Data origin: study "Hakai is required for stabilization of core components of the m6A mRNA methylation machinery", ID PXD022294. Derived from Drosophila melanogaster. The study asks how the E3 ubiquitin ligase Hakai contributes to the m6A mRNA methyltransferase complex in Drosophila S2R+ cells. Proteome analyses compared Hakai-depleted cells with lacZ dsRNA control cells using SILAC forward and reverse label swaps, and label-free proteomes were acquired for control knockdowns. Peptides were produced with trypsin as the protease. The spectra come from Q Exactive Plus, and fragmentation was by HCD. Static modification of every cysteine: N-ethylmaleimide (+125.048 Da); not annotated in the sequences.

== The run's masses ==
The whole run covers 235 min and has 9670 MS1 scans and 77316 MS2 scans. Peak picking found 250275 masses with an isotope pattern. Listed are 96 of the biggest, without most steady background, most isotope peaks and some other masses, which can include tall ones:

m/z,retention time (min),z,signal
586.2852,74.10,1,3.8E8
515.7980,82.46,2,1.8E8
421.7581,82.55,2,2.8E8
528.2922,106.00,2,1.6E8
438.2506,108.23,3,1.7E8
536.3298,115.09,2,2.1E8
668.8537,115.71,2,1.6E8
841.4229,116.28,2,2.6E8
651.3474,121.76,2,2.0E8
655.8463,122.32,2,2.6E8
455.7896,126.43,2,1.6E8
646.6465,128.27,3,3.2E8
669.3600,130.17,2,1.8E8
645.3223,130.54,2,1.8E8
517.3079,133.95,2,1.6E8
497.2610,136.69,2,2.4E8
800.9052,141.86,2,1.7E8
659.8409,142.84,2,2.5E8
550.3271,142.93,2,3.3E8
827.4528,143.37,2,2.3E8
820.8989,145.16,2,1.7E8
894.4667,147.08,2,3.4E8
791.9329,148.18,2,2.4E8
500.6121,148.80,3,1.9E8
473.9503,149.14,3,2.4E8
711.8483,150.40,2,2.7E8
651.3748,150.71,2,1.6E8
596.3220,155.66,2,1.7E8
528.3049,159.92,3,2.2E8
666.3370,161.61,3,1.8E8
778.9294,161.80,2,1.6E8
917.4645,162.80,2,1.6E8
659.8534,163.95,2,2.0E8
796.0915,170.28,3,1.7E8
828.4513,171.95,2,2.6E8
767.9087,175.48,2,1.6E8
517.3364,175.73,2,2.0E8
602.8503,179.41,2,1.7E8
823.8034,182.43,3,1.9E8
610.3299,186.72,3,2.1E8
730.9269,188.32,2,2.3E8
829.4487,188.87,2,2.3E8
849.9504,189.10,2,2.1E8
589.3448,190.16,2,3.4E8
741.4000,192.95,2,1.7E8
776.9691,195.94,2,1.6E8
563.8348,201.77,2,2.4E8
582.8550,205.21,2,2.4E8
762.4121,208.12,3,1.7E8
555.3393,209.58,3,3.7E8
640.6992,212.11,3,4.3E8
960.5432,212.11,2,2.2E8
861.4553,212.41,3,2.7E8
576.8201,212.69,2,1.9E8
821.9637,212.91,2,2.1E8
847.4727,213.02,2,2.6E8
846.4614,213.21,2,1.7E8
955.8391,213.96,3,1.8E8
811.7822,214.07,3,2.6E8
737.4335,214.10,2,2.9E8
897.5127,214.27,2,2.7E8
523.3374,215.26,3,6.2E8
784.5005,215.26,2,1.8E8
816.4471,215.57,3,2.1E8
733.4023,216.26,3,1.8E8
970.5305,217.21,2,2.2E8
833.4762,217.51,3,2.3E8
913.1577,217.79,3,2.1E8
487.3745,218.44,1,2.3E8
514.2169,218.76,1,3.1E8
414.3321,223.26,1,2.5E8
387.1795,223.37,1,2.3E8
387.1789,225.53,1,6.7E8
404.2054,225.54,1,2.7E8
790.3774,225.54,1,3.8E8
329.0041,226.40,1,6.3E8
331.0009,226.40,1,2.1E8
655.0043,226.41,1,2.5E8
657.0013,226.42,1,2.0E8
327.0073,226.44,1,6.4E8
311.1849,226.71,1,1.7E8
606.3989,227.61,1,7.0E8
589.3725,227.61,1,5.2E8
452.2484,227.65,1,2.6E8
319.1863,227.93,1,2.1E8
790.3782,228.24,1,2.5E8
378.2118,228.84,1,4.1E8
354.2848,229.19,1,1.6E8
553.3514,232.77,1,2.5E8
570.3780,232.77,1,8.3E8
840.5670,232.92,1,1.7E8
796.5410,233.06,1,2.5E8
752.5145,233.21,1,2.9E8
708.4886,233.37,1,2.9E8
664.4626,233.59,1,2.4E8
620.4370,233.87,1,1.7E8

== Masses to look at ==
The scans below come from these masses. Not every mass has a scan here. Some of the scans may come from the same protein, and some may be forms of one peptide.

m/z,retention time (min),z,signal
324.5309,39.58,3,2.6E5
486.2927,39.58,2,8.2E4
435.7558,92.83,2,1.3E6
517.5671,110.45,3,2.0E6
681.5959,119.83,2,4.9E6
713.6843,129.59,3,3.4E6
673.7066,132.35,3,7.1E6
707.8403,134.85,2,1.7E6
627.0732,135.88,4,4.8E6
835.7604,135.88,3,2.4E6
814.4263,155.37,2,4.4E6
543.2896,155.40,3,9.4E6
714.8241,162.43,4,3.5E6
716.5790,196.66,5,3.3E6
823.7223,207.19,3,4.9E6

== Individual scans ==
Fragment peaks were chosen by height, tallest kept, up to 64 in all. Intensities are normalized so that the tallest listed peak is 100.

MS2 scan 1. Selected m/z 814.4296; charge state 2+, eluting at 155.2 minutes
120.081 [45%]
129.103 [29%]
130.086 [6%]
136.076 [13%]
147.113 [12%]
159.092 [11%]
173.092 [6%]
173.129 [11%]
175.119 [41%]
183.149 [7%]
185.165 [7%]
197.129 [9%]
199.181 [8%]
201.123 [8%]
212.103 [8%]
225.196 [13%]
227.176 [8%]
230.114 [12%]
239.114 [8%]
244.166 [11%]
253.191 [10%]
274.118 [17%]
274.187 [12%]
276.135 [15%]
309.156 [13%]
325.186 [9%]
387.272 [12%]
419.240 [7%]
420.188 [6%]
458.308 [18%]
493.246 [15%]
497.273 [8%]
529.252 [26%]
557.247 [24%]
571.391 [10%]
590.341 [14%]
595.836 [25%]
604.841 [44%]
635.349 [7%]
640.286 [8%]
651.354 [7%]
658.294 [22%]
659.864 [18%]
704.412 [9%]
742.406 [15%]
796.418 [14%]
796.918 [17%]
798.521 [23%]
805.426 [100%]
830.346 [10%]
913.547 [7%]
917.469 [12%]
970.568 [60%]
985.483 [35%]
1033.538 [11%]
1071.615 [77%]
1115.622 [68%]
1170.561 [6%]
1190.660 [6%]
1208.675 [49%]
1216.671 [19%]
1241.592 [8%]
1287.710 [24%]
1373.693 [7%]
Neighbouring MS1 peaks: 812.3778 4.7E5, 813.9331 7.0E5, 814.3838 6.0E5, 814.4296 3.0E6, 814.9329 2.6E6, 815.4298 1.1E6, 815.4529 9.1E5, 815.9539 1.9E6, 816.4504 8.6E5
Hits:
1. GSFQHTGDNLLALVR - 99%
Source protein: FXNA-like protease (Dmel\CG11961, Q4U2G8)
Assigned peaks: [(805.43, "prec-H2O++"), (1071.62, "y10"), (970.57, "y9"), (1208.68, "y11"), (120.08, "Imm-F"), (604.84, "y11++"), (175.12, "y1"), (529.25, "a5"), (595.84, "y11-H2O++"), (557.25, "b5"), (798.52, "y7"), (658.29, "b6"), (458.31, "y4"), (659.86, "y12-H2O++"), (274.12, "b3-H2O"), (276.14, "internal-FQ"), (742.41, "y13++"), (387.27, "y3"), (274.19, "y2"), (830.35, "b8"), (571.39, "y5"), (199.18, "internal-LL-CO"), (1241.59, "b12"), (640.29, "b6-H2O"), (239.11, "internal-HT"), (227.18, "internal-LL"), (913.55, "y8"), (1190.66, "y11-H2O"), (420.19, "b4"), (1170.56, "b11")]

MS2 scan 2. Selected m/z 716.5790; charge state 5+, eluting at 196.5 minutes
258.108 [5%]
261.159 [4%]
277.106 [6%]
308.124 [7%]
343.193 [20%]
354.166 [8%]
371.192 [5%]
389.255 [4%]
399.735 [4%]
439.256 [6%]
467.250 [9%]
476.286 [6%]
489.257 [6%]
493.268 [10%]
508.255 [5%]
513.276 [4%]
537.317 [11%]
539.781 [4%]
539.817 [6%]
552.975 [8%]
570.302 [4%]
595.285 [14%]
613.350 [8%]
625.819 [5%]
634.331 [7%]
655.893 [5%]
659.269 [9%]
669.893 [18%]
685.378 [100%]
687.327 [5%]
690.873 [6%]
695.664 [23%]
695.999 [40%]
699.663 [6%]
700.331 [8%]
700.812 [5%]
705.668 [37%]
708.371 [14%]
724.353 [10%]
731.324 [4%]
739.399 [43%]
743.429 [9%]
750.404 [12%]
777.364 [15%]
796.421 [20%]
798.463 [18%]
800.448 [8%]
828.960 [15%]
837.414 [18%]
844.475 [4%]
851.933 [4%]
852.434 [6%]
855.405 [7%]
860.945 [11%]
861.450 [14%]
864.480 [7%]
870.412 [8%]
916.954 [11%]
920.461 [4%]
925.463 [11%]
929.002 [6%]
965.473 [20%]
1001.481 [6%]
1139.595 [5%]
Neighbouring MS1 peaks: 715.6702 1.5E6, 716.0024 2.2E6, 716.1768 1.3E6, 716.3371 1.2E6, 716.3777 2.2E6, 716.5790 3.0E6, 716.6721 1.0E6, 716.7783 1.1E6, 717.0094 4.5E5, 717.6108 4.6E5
Hits:
1. SDKPLKNPVVFLFNGAEENPLQASHAFITQHK at M+2 - 90%
Source protein: FXNA-like protease (Dmel\CG11961, Q4U2G8)
Assigned peaks: [(739.40, "y13++"), (796.42, "y14++"), (669.89, "b12++"), (828.96, "b15++"), (861.45, "y15++ M+1"), (925.46, "y16++"), (860.95, "y15++"), (916.95, "y16-NH3++"), (493.27, "y13+++"), (743.43, "b13++"), (613.35, "b11++"), (800.45, "b14++"), (552.98, "b15+++"), (864.48, "b16++"), (634.33, "y11++"), (690.87, "y12++"), (929.00, "b17++"), (852.43, "y15-NH3++"), (539.82, "b10++"), (258.11, "internal-GAE"), (1139.60, "y10"), (625.82, "y11-NH3++"), (851.93, "y15-H2O++"), (513.28, "y4"), (570.30, "y10++"), (844.48, "y7")]

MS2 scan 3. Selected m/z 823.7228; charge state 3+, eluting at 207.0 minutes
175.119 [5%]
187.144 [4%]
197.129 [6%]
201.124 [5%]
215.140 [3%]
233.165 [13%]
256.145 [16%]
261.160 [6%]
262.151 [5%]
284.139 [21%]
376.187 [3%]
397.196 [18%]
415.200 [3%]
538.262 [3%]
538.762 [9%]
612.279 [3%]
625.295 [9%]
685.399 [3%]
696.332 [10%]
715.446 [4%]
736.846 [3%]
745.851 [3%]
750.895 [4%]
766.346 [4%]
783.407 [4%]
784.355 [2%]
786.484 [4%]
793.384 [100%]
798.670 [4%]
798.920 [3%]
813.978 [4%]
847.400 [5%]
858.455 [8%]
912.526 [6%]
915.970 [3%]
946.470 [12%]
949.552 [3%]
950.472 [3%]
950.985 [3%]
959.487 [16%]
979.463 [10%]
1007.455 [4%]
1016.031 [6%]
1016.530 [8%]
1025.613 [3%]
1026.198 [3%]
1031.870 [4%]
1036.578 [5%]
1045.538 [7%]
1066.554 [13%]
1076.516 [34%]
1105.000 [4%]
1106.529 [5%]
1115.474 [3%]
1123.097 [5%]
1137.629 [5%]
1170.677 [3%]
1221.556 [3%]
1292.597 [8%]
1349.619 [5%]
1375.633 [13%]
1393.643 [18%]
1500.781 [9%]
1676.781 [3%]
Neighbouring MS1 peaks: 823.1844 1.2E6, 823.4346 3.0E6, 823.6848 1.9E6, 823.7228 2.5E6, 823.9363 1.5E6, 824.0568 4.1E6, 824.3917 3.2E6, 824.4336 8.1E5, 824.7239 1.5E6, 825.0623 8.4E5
Hits:
1. FLDSFPHYVDATPWPASFESR - 99%
Source protein: FXNA-like protease (Dmel\CG11961, Q4U2G8)
Assigned peaks: [(793.38, "y7"), (1076.52, "y9"), (284.14, "internal-PW"), (1393.64, "b12"), (397.20, "y7++"), (256.15, "internal-PW-CO"), (1375.63, "b12-H2O"), (233.17, "a2"), (696.33, "y6"), (979.46, "y8"), (625.30, "y5"), (538.76, "y9++"), (1292.60, "b11"), (261.16, "b2"), (262.15, "y2"), (175.12, "y1"), (1106.53, "b9"), (1007.46, "b8"), (1105.00, "y19++"), (1676.78, "b14"), (736.85, "b13-H2O++"), (1221.56, "b10"), (745.85, "b13++"), (538.26, "y4"), (376.19, "b3"), (612.28, "internal-PHYVD")]

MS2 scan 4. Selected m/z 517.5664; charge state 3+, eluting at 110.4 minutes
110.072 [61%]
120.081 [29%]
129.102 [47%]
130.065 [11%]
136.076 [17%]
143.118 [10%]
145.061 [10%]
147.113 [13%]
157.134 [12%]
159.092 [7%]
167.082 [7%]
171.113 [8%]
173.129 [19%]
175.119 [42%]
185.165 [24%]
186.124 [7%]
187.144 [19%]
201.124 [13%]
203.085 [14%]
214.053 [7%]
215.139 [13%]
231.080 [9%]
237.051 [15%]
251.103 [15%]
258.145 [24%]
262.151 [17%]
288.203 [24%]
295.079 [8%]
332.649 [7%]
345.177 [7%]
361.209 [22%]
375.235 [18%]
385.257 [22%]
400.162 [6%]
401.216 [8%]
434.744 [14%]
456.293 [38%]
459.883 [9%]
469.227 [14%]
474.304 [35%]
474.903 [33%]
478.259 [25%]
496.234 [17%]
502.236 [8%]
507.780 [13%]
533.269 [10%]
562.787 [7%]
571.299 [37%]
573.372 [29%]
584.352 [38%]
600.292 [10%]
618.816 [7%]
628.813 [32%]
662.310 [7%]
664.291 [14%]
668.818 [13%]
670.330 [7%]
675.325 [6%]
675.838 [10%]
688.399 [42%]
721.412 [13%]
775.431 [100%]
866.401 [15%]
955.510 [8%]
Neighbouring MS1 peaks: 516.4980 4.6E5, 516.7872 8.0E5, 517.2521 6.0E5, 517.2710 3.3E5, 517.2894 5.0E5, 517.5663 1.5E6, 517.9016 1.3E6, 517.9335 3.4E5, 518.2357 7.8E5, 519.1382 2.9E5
Hits:
1. M(ox)M(ox)DWSFHQAPLR - 99%
Source protein: FXNA-like protease (Dmel\CG11961, Q4U2G8)
Assigned peaks: [(110.07, "Imm-H"), (175.12, "y1"), (584.35, "y5"), (456.29, "y4"), (571.30, "y9++"), (628.81, "y10++"), (120.08, "Imm-F"), (478.26, "y8++"), (288.20, "y2"), (361.21, "y6++"), (385.26, "y3"), (496.23, "prec-CH4SO+++"), (434.74, "y7++"), (721.41, "y6"), (231.08, "b2-CH4SO"), (955.51, "y8"), (295.08, "b2"), (562.79, "y9-NH3++"), (159.09, "Imm-W")]
Likely co-fragmented peptide: SGLSDVVLSR/2 at m/z 516.79, with b2 145.06, b3 258.15, y2 262.15, b4 345.18, y3 375.24, y4 474.30, y5 573.37, y6 688.40, y7 775.43

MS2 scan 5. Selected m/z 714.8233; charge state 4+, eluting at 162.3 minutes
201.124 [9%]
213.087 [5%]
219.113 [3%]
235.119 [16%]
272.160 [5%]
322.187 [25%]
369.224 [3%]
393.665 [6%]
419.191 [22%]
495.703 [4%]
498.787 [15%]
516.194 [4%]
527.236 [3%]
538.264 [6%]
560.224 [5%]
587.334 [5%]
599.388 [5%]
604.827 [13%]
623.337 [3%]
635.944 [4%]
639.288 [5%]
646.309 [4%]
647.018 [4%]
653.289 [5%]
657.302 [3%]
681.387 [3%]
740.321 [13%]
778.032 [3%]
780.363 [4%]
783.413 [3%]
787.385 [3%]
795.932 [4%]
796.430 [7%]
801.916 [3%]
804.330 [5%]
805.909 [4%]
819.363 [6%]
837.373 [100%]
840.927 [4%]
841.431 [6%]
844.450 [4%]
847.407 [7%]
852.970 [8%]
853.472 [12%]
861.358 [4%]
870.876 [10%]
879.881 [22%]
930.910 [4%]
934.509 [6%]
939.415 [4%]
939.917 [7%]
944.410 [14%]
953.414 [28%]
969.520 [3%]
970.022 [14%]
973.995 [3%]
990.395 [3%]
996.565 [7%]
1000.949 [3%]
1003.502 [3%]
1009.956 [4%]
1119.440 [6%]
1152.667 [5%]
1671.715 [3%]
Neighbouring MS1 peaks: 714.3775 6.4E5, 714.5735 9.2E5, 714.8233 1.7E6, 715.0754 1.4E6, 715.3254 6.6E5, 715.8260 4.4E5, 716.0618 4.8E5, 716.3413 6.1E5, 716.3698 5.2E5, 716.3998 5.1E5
Hits:
1. HPYASTM(ox)GEELFQHNFIPSDTDFR at M+1 - 99%
Source protein: FXNA-like protease (Dmel\CG11961, Q4U2G8)
Assigned peaks: [(837.37, "y7"), (953.41, "b16++"), (322.19, "y2"), (419.19, "y7++"), (879.88, "b15++"), (235.12, "b2"), (944.41, "b16-H2O++"), (740.32, "y6"), (870.88, "b15-H2O++"), (538.26, "y4"), (393.67, "b7-H2O++"), (819.36, "y7-H2O"), (1119.44, "b10"), (639.29, "b6-H2O"), (560.22, "b10++"), (653.29, "y5"), (804.33, "b7"), (861.36, "b8"), (495.70, "b9++"), (516.19, "internal-PSDTD"), (1009.96, "b17++"), (635.94, "b16+++"), (219.11, "y3++"), (657.30, "b6"), (990.40, "b9"), (527.24, "internal-FQHN"), (1000.95, "b17-H2O++")]

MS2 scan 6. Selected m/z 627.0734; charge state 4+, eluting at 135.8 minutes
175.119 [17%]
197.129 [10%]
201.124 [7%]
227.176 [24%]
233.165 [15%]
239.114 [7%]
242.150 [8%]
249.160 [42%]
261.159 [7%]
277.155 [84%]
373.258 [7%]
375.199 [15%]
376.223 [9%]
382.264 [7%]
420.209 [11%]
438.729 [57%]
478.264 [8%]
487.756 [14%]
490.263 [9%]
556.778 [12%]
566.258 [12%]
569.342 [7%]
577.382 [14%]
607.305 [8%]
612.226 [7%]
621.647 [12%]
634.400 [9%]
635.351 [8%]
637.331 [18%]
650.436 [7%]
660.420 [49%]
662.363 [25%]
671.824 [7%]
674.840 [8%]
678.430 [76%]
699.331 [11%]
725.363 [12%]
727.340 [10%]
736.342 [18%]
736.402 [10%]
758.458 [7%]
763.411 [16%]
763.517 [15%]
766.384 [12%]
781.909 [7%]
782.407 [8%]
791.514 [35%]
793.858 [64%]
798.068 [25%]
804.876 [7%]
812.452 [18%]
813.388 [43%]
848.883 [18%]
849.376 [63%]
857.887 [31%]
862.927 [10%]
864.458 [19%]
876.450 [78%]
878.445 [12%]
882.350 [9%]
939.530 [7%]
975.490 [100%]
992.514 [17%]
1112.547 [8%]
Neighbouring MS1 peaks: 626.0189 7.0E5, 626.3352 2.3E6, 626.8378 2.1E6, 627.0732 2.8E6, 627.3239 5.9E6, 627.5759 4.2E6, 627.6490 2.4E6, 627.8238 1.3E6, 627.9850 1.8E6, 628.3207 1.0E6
Hits:
1. LPRPLTIQDEETHPDQFIAER - 99%
Source protein: FXNA-like protease (Dmel\CG11961, Q4U2G8)
Assigned peaks: [(975.49, "y8"), (678.43, "b6"), (793.86, "y13++"), (849.38, "y14-NH3++"), (660.42, "b6-H2O"), (791.51, "b7"), (857.89, "y14++"), (798.07, "y20+++"), (848.88, "y14-H2O++"), (736.34, "y12++"), (175.12, "y1"), (763.41, "y6"), (375.20, "y3"), (763.52, "a7"), (233.17, "internal-FI-CO"), (577.38, "b5"), (556.78, "y9++"), (878.45, "y7"), (862.93, "b15-H2O++"), (727.34, "y12-H2O++"), (1112.55, "y9"), (635.35, "y5"), (242.15, "internal-IQ"), (607.31, "y10++"), (239.11, "internal-TH"), (261.16, "internal-FI"), (671.82, "y11++"), (650.44, "a6")]

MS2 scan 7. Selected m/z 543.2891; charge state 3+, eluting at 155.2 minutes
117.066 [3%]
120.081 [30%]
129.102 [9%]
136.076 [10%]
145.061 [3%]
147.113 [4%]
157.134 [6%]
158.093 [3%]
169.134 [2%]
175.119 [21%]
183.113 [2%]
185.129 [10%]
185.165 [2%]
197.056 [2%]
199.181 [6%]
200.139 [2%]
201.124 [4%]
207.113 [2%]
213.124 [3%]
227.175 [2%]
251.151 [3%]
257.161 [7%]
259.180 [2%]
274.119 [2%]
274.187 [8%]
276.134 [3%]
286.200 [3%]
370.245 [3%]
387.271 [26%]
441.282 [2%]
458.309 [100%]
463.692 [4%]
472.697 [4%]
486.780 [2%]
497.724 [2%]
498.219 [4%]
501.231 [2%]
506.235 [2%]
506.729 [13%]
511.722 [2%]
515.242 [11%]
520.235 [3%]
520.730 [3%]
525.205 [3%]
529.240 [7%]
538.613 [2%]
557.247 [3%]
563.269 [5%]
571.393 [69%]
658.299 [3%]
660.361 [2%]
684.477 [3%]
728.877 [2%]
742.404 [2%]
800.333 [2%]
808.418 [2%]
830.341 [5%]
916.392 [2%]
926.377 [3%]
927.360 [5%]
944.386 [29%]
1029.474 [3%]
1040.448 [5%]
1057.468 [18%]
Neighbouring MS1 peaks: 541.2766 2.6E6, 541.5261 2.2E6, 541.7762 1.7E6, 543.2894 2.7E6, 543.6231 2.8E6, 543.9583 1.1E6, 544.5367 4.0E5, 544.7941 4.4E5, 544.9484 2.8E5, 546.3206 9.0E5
The same neutral mass as scan 1, in a different charge state and at about the same time. Shared peaks include that scan's b6, b8, y1, y2, y3, y4, y5 and y13++.
Hits:
1. GSFQHTGDNLLALVR - 99%
Source protein: FXNA-like protease (Dmel\CG11961, Q4U2G8)
Assigned peaks: [(458.31, "y4"), (571.39, "y5"), (120.08, "Imm-F"), (944.39, "b9"), (387.27, "y3"), (175.12, "y1"), (1057.47, "b10"), (185.13, "internal-LA"), (274.19, "y2"), (257.16, "y2-NH3"), (529.24, "b10++"), (157.13, "internal-LA-CO"), (199.18, "internal-LL-CO"), (830.34, "b8"), (1040.45, "b10-NH3"), (927.36, "b9-NH3"), (472.70, "b9++"), (463.69, "b9-H2O++"), (926.38, "b9-H2O"), (520.73, "b10-NH3++"), (145.06, "b2"), (117.07, "a2"), (1029.47, "a10"), (520.24, "b10-H2O++"), (276.13, "internal-FQ"), (684.48, "y6"), (158.09, "y1-NH3"), (658.30, "b6"), (557.25, "b5"), (286.20, "y5++"), (370.25, "y3-NH3"), (660.36, "y12-NH3++"), (274.12, "b3-H2O"), (441.28, "y4-NH3"), (742.40, "y13++"), (916.39, "a9"), (227.18, "internal-LL")]

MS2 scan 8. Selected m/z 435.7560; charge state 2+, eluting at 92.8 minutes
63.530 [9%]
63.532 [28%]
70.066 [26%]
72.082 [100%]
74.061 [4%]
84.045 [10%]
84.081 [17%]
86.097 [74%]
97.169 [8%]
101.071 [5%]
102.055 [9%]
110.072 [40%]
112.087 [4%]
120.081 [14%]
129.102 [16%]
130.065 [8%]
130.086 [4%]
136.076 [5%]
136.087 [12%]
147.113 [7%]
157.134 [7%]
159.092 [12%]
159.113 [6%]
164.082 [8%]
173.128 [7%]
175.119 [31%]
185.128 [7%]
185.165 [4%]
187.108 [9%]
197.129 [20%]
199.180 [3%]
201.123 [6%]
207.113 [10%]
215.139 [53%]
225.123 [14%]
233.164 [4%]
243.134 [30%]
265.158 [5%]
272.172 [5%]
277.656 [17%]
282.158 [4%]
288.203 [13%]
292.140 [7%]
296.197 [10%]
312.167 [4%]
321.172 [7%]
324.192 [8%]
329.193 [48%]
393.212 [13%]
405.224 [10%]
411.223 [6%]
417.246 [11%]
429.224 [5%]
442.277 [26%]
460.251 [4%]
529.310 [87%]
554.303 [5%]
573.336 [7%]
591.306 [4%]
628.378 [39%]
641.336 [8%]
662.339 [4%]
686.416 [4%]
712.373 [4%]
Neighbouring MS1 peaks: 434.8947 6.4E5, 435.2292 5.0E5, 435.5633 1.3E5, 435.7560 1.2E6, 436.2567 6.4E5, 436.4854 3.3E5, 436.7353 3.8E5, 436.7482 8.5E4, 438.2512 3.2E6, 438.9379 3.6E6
Hits:
1. ELVSLGPR - 99%
Source protein: FXNA-like protease (Dmel\CG11961, Q4U2G8)
Assigned peaks: [(72.08, "Imm-V"), (529.31, "y5"), (86.10, "Imm-L/I"), (215.14, "a2"), (329.19, "y3"), (628.38, "y6"), (175.12, "y1"), (243.13, "b2"), (442.28, "y4"), (70.07, "Imm-P"), (225.12, "b2-H2O"), (84.05, "Imm-E-H2O"), (187.11, "internal-VS"), (102.06, "a1"), (324.19, "b3-H2O"), (173.13, "internal-SL-CO"), (411.22, "b4-H2O"), (201.12, "internal-SL"), (159.11, "internal-VS-CO"), (272.17, "y2"), (265.16, "y5++"), (112.09, "Imm-R-NH3"), (312.17, "y3-NH3")]

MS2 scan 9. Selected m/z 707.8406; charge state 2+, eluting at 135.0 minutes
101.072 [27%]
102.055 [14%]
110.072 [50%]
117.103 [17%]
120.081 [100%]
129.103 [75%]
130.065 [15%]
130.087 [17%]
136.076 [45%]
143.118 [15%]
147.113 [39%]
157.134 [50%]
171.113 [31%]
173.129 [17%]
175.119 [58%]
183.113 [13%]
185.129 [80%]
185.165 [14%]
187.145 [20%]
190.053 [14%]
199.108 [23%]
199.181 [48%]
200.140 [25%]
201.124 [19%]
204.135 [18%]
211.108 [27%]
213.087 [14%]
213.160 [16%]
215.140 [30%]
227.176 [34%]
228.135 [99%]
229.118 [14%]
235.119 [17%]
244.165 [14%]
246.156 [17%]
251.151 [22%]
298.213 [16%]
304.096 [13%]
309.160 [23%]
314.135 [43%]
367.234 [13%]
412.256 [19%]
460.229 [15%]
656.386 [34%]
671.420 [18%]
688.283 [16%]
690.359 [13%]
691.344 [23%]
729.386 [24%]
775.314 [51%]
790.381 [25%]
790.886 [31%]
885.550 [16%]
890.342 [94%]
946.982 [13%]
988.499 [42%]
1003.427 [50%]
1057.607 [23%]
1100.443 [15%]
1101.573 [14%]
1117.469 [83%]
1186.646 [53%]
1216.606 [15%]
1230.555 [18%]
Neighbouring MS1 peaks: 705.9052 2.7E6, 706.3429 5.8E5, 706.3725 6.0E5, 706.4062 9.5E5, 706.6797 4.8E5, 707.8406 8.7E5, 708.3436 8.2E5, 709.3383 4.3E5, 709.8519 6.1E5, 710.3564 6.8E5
Hits:
1. ALINLDSCGNGGR - 99%
Source protein: FXNA-like protease (Dmel\CG11961, Q4U2G8)
Assigned peaks: [(890.34, "y8"), (1117.47, "y10"), (185.13, "b2"), (175.12, "y1"), (775.31, "y7"), (1003.43, "y9"), (157.13, "a2"), (412.26, "b4"), (1230.56, "y11"), (688.28, "y6"), (298.21, "b3"), (1100.44, "y10-NH3"), (460.23, "y5")]

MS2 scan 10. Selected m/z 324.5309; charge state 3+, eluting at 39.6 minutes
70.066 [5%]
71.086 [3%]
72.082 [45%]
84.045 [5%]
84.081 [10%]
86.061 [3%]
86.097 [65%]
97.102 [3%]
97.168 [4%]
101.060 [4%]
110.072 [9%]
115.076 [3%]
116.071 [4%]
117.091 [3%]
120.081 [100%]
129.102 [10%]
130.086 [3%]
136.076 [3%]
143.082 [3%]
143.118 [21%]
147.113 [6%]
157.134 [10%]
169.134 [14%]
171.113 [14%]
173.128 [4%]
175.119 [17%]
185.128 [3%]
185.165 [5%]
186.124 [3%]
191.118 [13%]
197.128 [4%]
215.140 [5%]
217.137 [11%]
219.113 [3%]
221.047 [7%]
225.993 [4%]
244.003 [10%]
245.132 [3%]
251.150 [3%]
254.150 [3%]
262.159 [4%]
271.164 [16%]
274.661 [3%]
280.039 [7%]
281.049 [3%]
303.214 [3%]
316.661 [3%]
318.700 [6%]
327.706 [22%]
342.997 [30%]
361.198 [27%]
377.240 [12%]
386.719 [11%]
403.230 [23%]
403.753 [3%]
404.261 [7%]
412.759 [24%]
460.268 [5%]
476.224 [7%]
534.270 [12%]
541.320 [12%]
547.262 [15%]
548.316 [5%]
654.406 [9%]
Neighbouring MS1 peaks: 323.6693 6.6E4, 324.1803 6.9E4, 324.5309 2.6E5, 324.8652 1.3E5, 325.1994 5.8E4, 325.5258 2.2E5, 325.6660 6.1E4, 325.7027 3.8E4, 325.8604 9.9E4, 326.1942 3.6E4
Hits:
1. FAVLHTKR - 99%
Source protein: FXNA-like protease (Dmel\CG11961, Q4U2G8)
Assigned peaks: [(120.08, "Imm-F"), (86.10, "Imm-L/I"), (72.08, "Imm-V"), (412.76, "y7++"), (327.71, "y5++"), (143.12, "internal-AV-CO"), (175.12, "y1"), (271.16, "y4++"), (171.11, "internal-AV"), (191.12, "a2"), (377.24, "y6++"), (541.32, "y4"), (84.08, "Imm-K-NH3"), (654.41, "y5"), (110.07, "Imm-H"), (404.26, "y3"), (318.70, "y5-H2O++"), (262.16, "y4-H2O++"), (219.11, "b2"), (403.75, "y7-H2O++"), (303.21, "y2"), (251.15, "internal-LH")]

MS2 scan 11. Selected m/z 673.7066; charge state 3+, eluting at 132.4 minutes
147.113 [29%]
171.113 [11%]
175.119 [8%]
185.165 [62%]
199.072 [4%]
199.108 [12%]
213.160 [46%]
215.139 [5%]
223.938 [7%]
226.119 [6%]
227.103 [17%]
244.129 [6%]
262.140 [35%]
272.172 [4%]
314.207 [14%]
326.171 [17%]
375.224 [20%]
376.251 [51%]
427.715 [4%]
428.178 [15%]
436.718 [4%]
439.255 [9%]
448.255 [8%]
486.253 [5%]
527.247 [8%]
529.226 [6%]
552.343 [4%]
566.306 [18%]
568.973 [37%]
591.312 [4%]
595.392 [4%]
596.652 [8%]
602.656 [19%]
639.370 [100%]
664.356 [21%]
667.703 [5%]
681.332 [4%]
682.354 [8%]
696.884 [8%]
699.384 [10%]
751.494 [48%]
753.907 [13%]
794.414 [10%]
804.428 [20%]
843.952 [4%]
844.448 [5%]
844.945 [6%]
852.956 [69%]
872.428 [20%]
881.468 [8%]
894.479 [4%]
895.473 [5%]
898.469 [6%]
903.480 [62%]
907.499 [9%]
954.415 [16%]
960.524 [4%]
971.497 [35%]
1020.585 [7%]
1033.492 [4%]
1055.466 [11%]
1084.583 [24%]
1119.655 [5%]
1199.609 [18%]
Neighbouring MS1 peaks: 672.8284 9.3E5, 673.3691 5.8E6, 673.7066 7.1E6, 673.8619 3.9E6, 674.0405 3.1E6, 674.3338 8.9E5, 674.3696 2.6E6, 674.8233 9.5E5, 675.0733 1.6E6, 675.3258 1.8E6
Hits:
1. VITPTNDPTNVDPLLRPR at M+1 - 99%
Source protein: FXNA-like protease (Dmel\CG11961, Q4U2G8)
Assigned peaks: [(639.37, "y11++"), (852.96, "y15++"), (903.48, "y16++"), (185.17, "a2"), (376.25, "y6++"), (751.49, "y6"), (213.16, "b2"), (568.97, "y15+++"), (804.43, "y14++"), (602.66, "y16+++"), (326.17, "internal-DPL"), (428.18, "internal-PTND"), (314.21, "b3"), (753.91, "y13++"), (199.11, "internal-TP"), (171.11, "internal-TP-CO"), (439.26, "internal-DPLL"), (696.88, "y12++"), (527.25, "internal-PTNVD"), (175.12, "y1"), (844.95, "y15-NH3++ M+1"), (844.45, "y15-NH3++"), (667.70, "prec-NH3+++"), (215.14, "internal-IT"), (272.17, "y2"), (843.95, "y15-H2O++"), (894.48, "y16-H2O++")]

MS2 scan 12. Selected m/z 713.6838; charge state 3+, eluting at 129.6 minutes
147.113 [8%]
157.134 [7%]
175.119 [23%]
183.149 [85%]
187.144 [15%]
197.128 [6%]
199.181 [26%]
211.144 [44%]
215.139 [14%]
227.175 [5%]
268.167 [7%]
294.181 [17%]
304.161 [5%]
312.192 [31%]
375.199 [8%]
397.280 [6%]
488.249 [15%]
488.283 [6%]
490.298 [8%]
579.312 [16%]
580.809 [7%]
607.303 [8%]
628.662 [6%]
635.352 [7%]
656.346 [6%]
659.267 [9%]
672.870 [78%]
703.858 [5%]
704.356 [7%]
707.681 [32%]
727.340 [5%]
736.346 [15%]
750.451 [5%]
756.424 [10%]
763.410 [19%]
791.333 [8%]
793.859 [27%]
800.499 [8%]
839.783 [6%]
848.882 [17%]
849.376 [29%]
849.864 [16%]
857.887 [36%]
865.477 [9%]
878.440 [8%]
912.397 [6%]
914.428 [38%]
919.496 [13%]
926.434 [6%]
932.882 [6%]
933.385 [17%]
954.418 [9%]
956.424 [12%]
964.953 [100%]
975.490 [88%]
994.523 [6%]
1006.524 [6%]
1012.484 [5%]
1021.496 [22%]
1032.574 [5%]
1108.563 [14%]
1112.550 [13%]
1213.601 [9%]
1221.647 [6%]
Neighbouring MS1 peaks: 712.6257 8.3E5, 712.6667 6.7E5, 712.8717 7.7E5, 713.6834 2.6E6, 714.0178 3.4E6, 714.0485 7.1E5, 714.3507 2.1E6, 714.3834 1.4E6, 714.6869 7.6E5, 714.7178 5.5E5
Compared with scan 6, the neutral mass is about 366.23 Da lighter. Recurring here: scan 6's y6, y7, y8, y9, y10++, y12++, y13++ and y14++. Moved by the same mass: scan 6's b5 to 211.14 (b2 here), b6 to 312.19 (b3 here).
Hits:
1. PLTIQDEETHPDQFIAER - 99%
Source protein: FXNA-like protease (Dmel\CG11961, Q4U2G8)
Assigned peaks: [(964.95, "y16++"), (975.49, "y8"), (183.15, "a2"), (211.14, "b2"), (914.43, "y15++"), (857.89, "y14++"), (707.68, "prec-H2O+++"), (312.19, "b3"), (849.38, "y14-NH3++"), (793.86, "y13++"), (175.12, "y1"), (1021.50, "y17++"), (763.41, "y6"), (848.88, "y14-H2O++"), (294.18, "b3-H2O"), (187.14, "internal-LT-CO"), (488.25, "y8++"), (736.35, "y12++"), (215.14, "internal-LT"), (1112.55, "y9"), (1213.60, "y10"), (375.20, "y3"), (878.44, "y7"), (607.30, "y10++"), (635.35, "y5"), (488.28, "y4"), (197.13, "internal-LT-H2O"), (304.16, "y2"), (1012.48, "y17-H2O++"), (727.34, "y12-H2O++")]

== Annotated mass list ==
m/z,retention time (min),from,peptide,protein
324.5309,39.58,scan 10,FAVLHTKR,FXNA-like protease (Q4U2G8)
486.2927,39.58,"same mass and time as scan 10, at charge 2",FAVLHTKR,FXNA-like protease (Q4U2G8)
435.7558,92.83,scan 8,ELVSLGPR,FXNA-like protease (Q4U2G8)
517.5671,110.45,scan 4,M(ox)M(ox)DWSFHQAPLR,FXNA-like protease (Q4U2G8)
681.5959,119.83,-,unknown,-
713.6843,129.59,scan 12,PLTIQDEETHPDQFIAER,FXNA-like protease (Q4U2G8)
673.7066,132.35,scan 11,VITPTNDPTNVDPLLRPR at M+1,FXNA-like protease (Q4U2G8)
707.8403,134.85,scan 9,ALINLDSCGNGGR,FXNA-like protease (Q4U2G8)
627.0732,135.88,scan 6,LPRPLTIQDEETHPDQFIAER,FXNA-like protease (Q4U2G8)
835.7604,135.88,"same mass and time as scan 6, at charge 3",LPRPLTIQDEETHPDQFIAER,FXNA-like protease (Q4U2G8)
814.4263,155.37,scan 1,GSFQHTGDNLLALVR,FXNA-like protease (Q4U2G8)
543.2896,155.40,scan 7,GSFQHTGDNLLALVR,FXNA-like protease (Q4U2G8)
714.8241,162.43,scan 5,HPYASTM(ox)GEELFQHNFIPSDTDFR at M+1,FXNA-like protease (Q4U2G8)
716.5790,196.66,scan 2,SDKPLKNPVVFLFNGAEENPLQASHAFITQHK at M+2,FXNA-like protease (Q4U2G8)
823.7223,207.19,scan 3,FLDSFPHYVDATPWPASFESR,FXNA-like protease (Q4U2G8)

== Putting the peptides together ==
- Scans 1, 2, 3, 4, 5, 6, 7, 8, 9, 10, 11 and 12: 11 peptides of FXNA-like protease (Dmel\CG11961, Q4U2G8). These scans cover residues 12-29, 78-98, 105-112, 218-249, 256-268, 291-314, 349-363, 670-677, 798-809 and 869-889 of its 891 residues.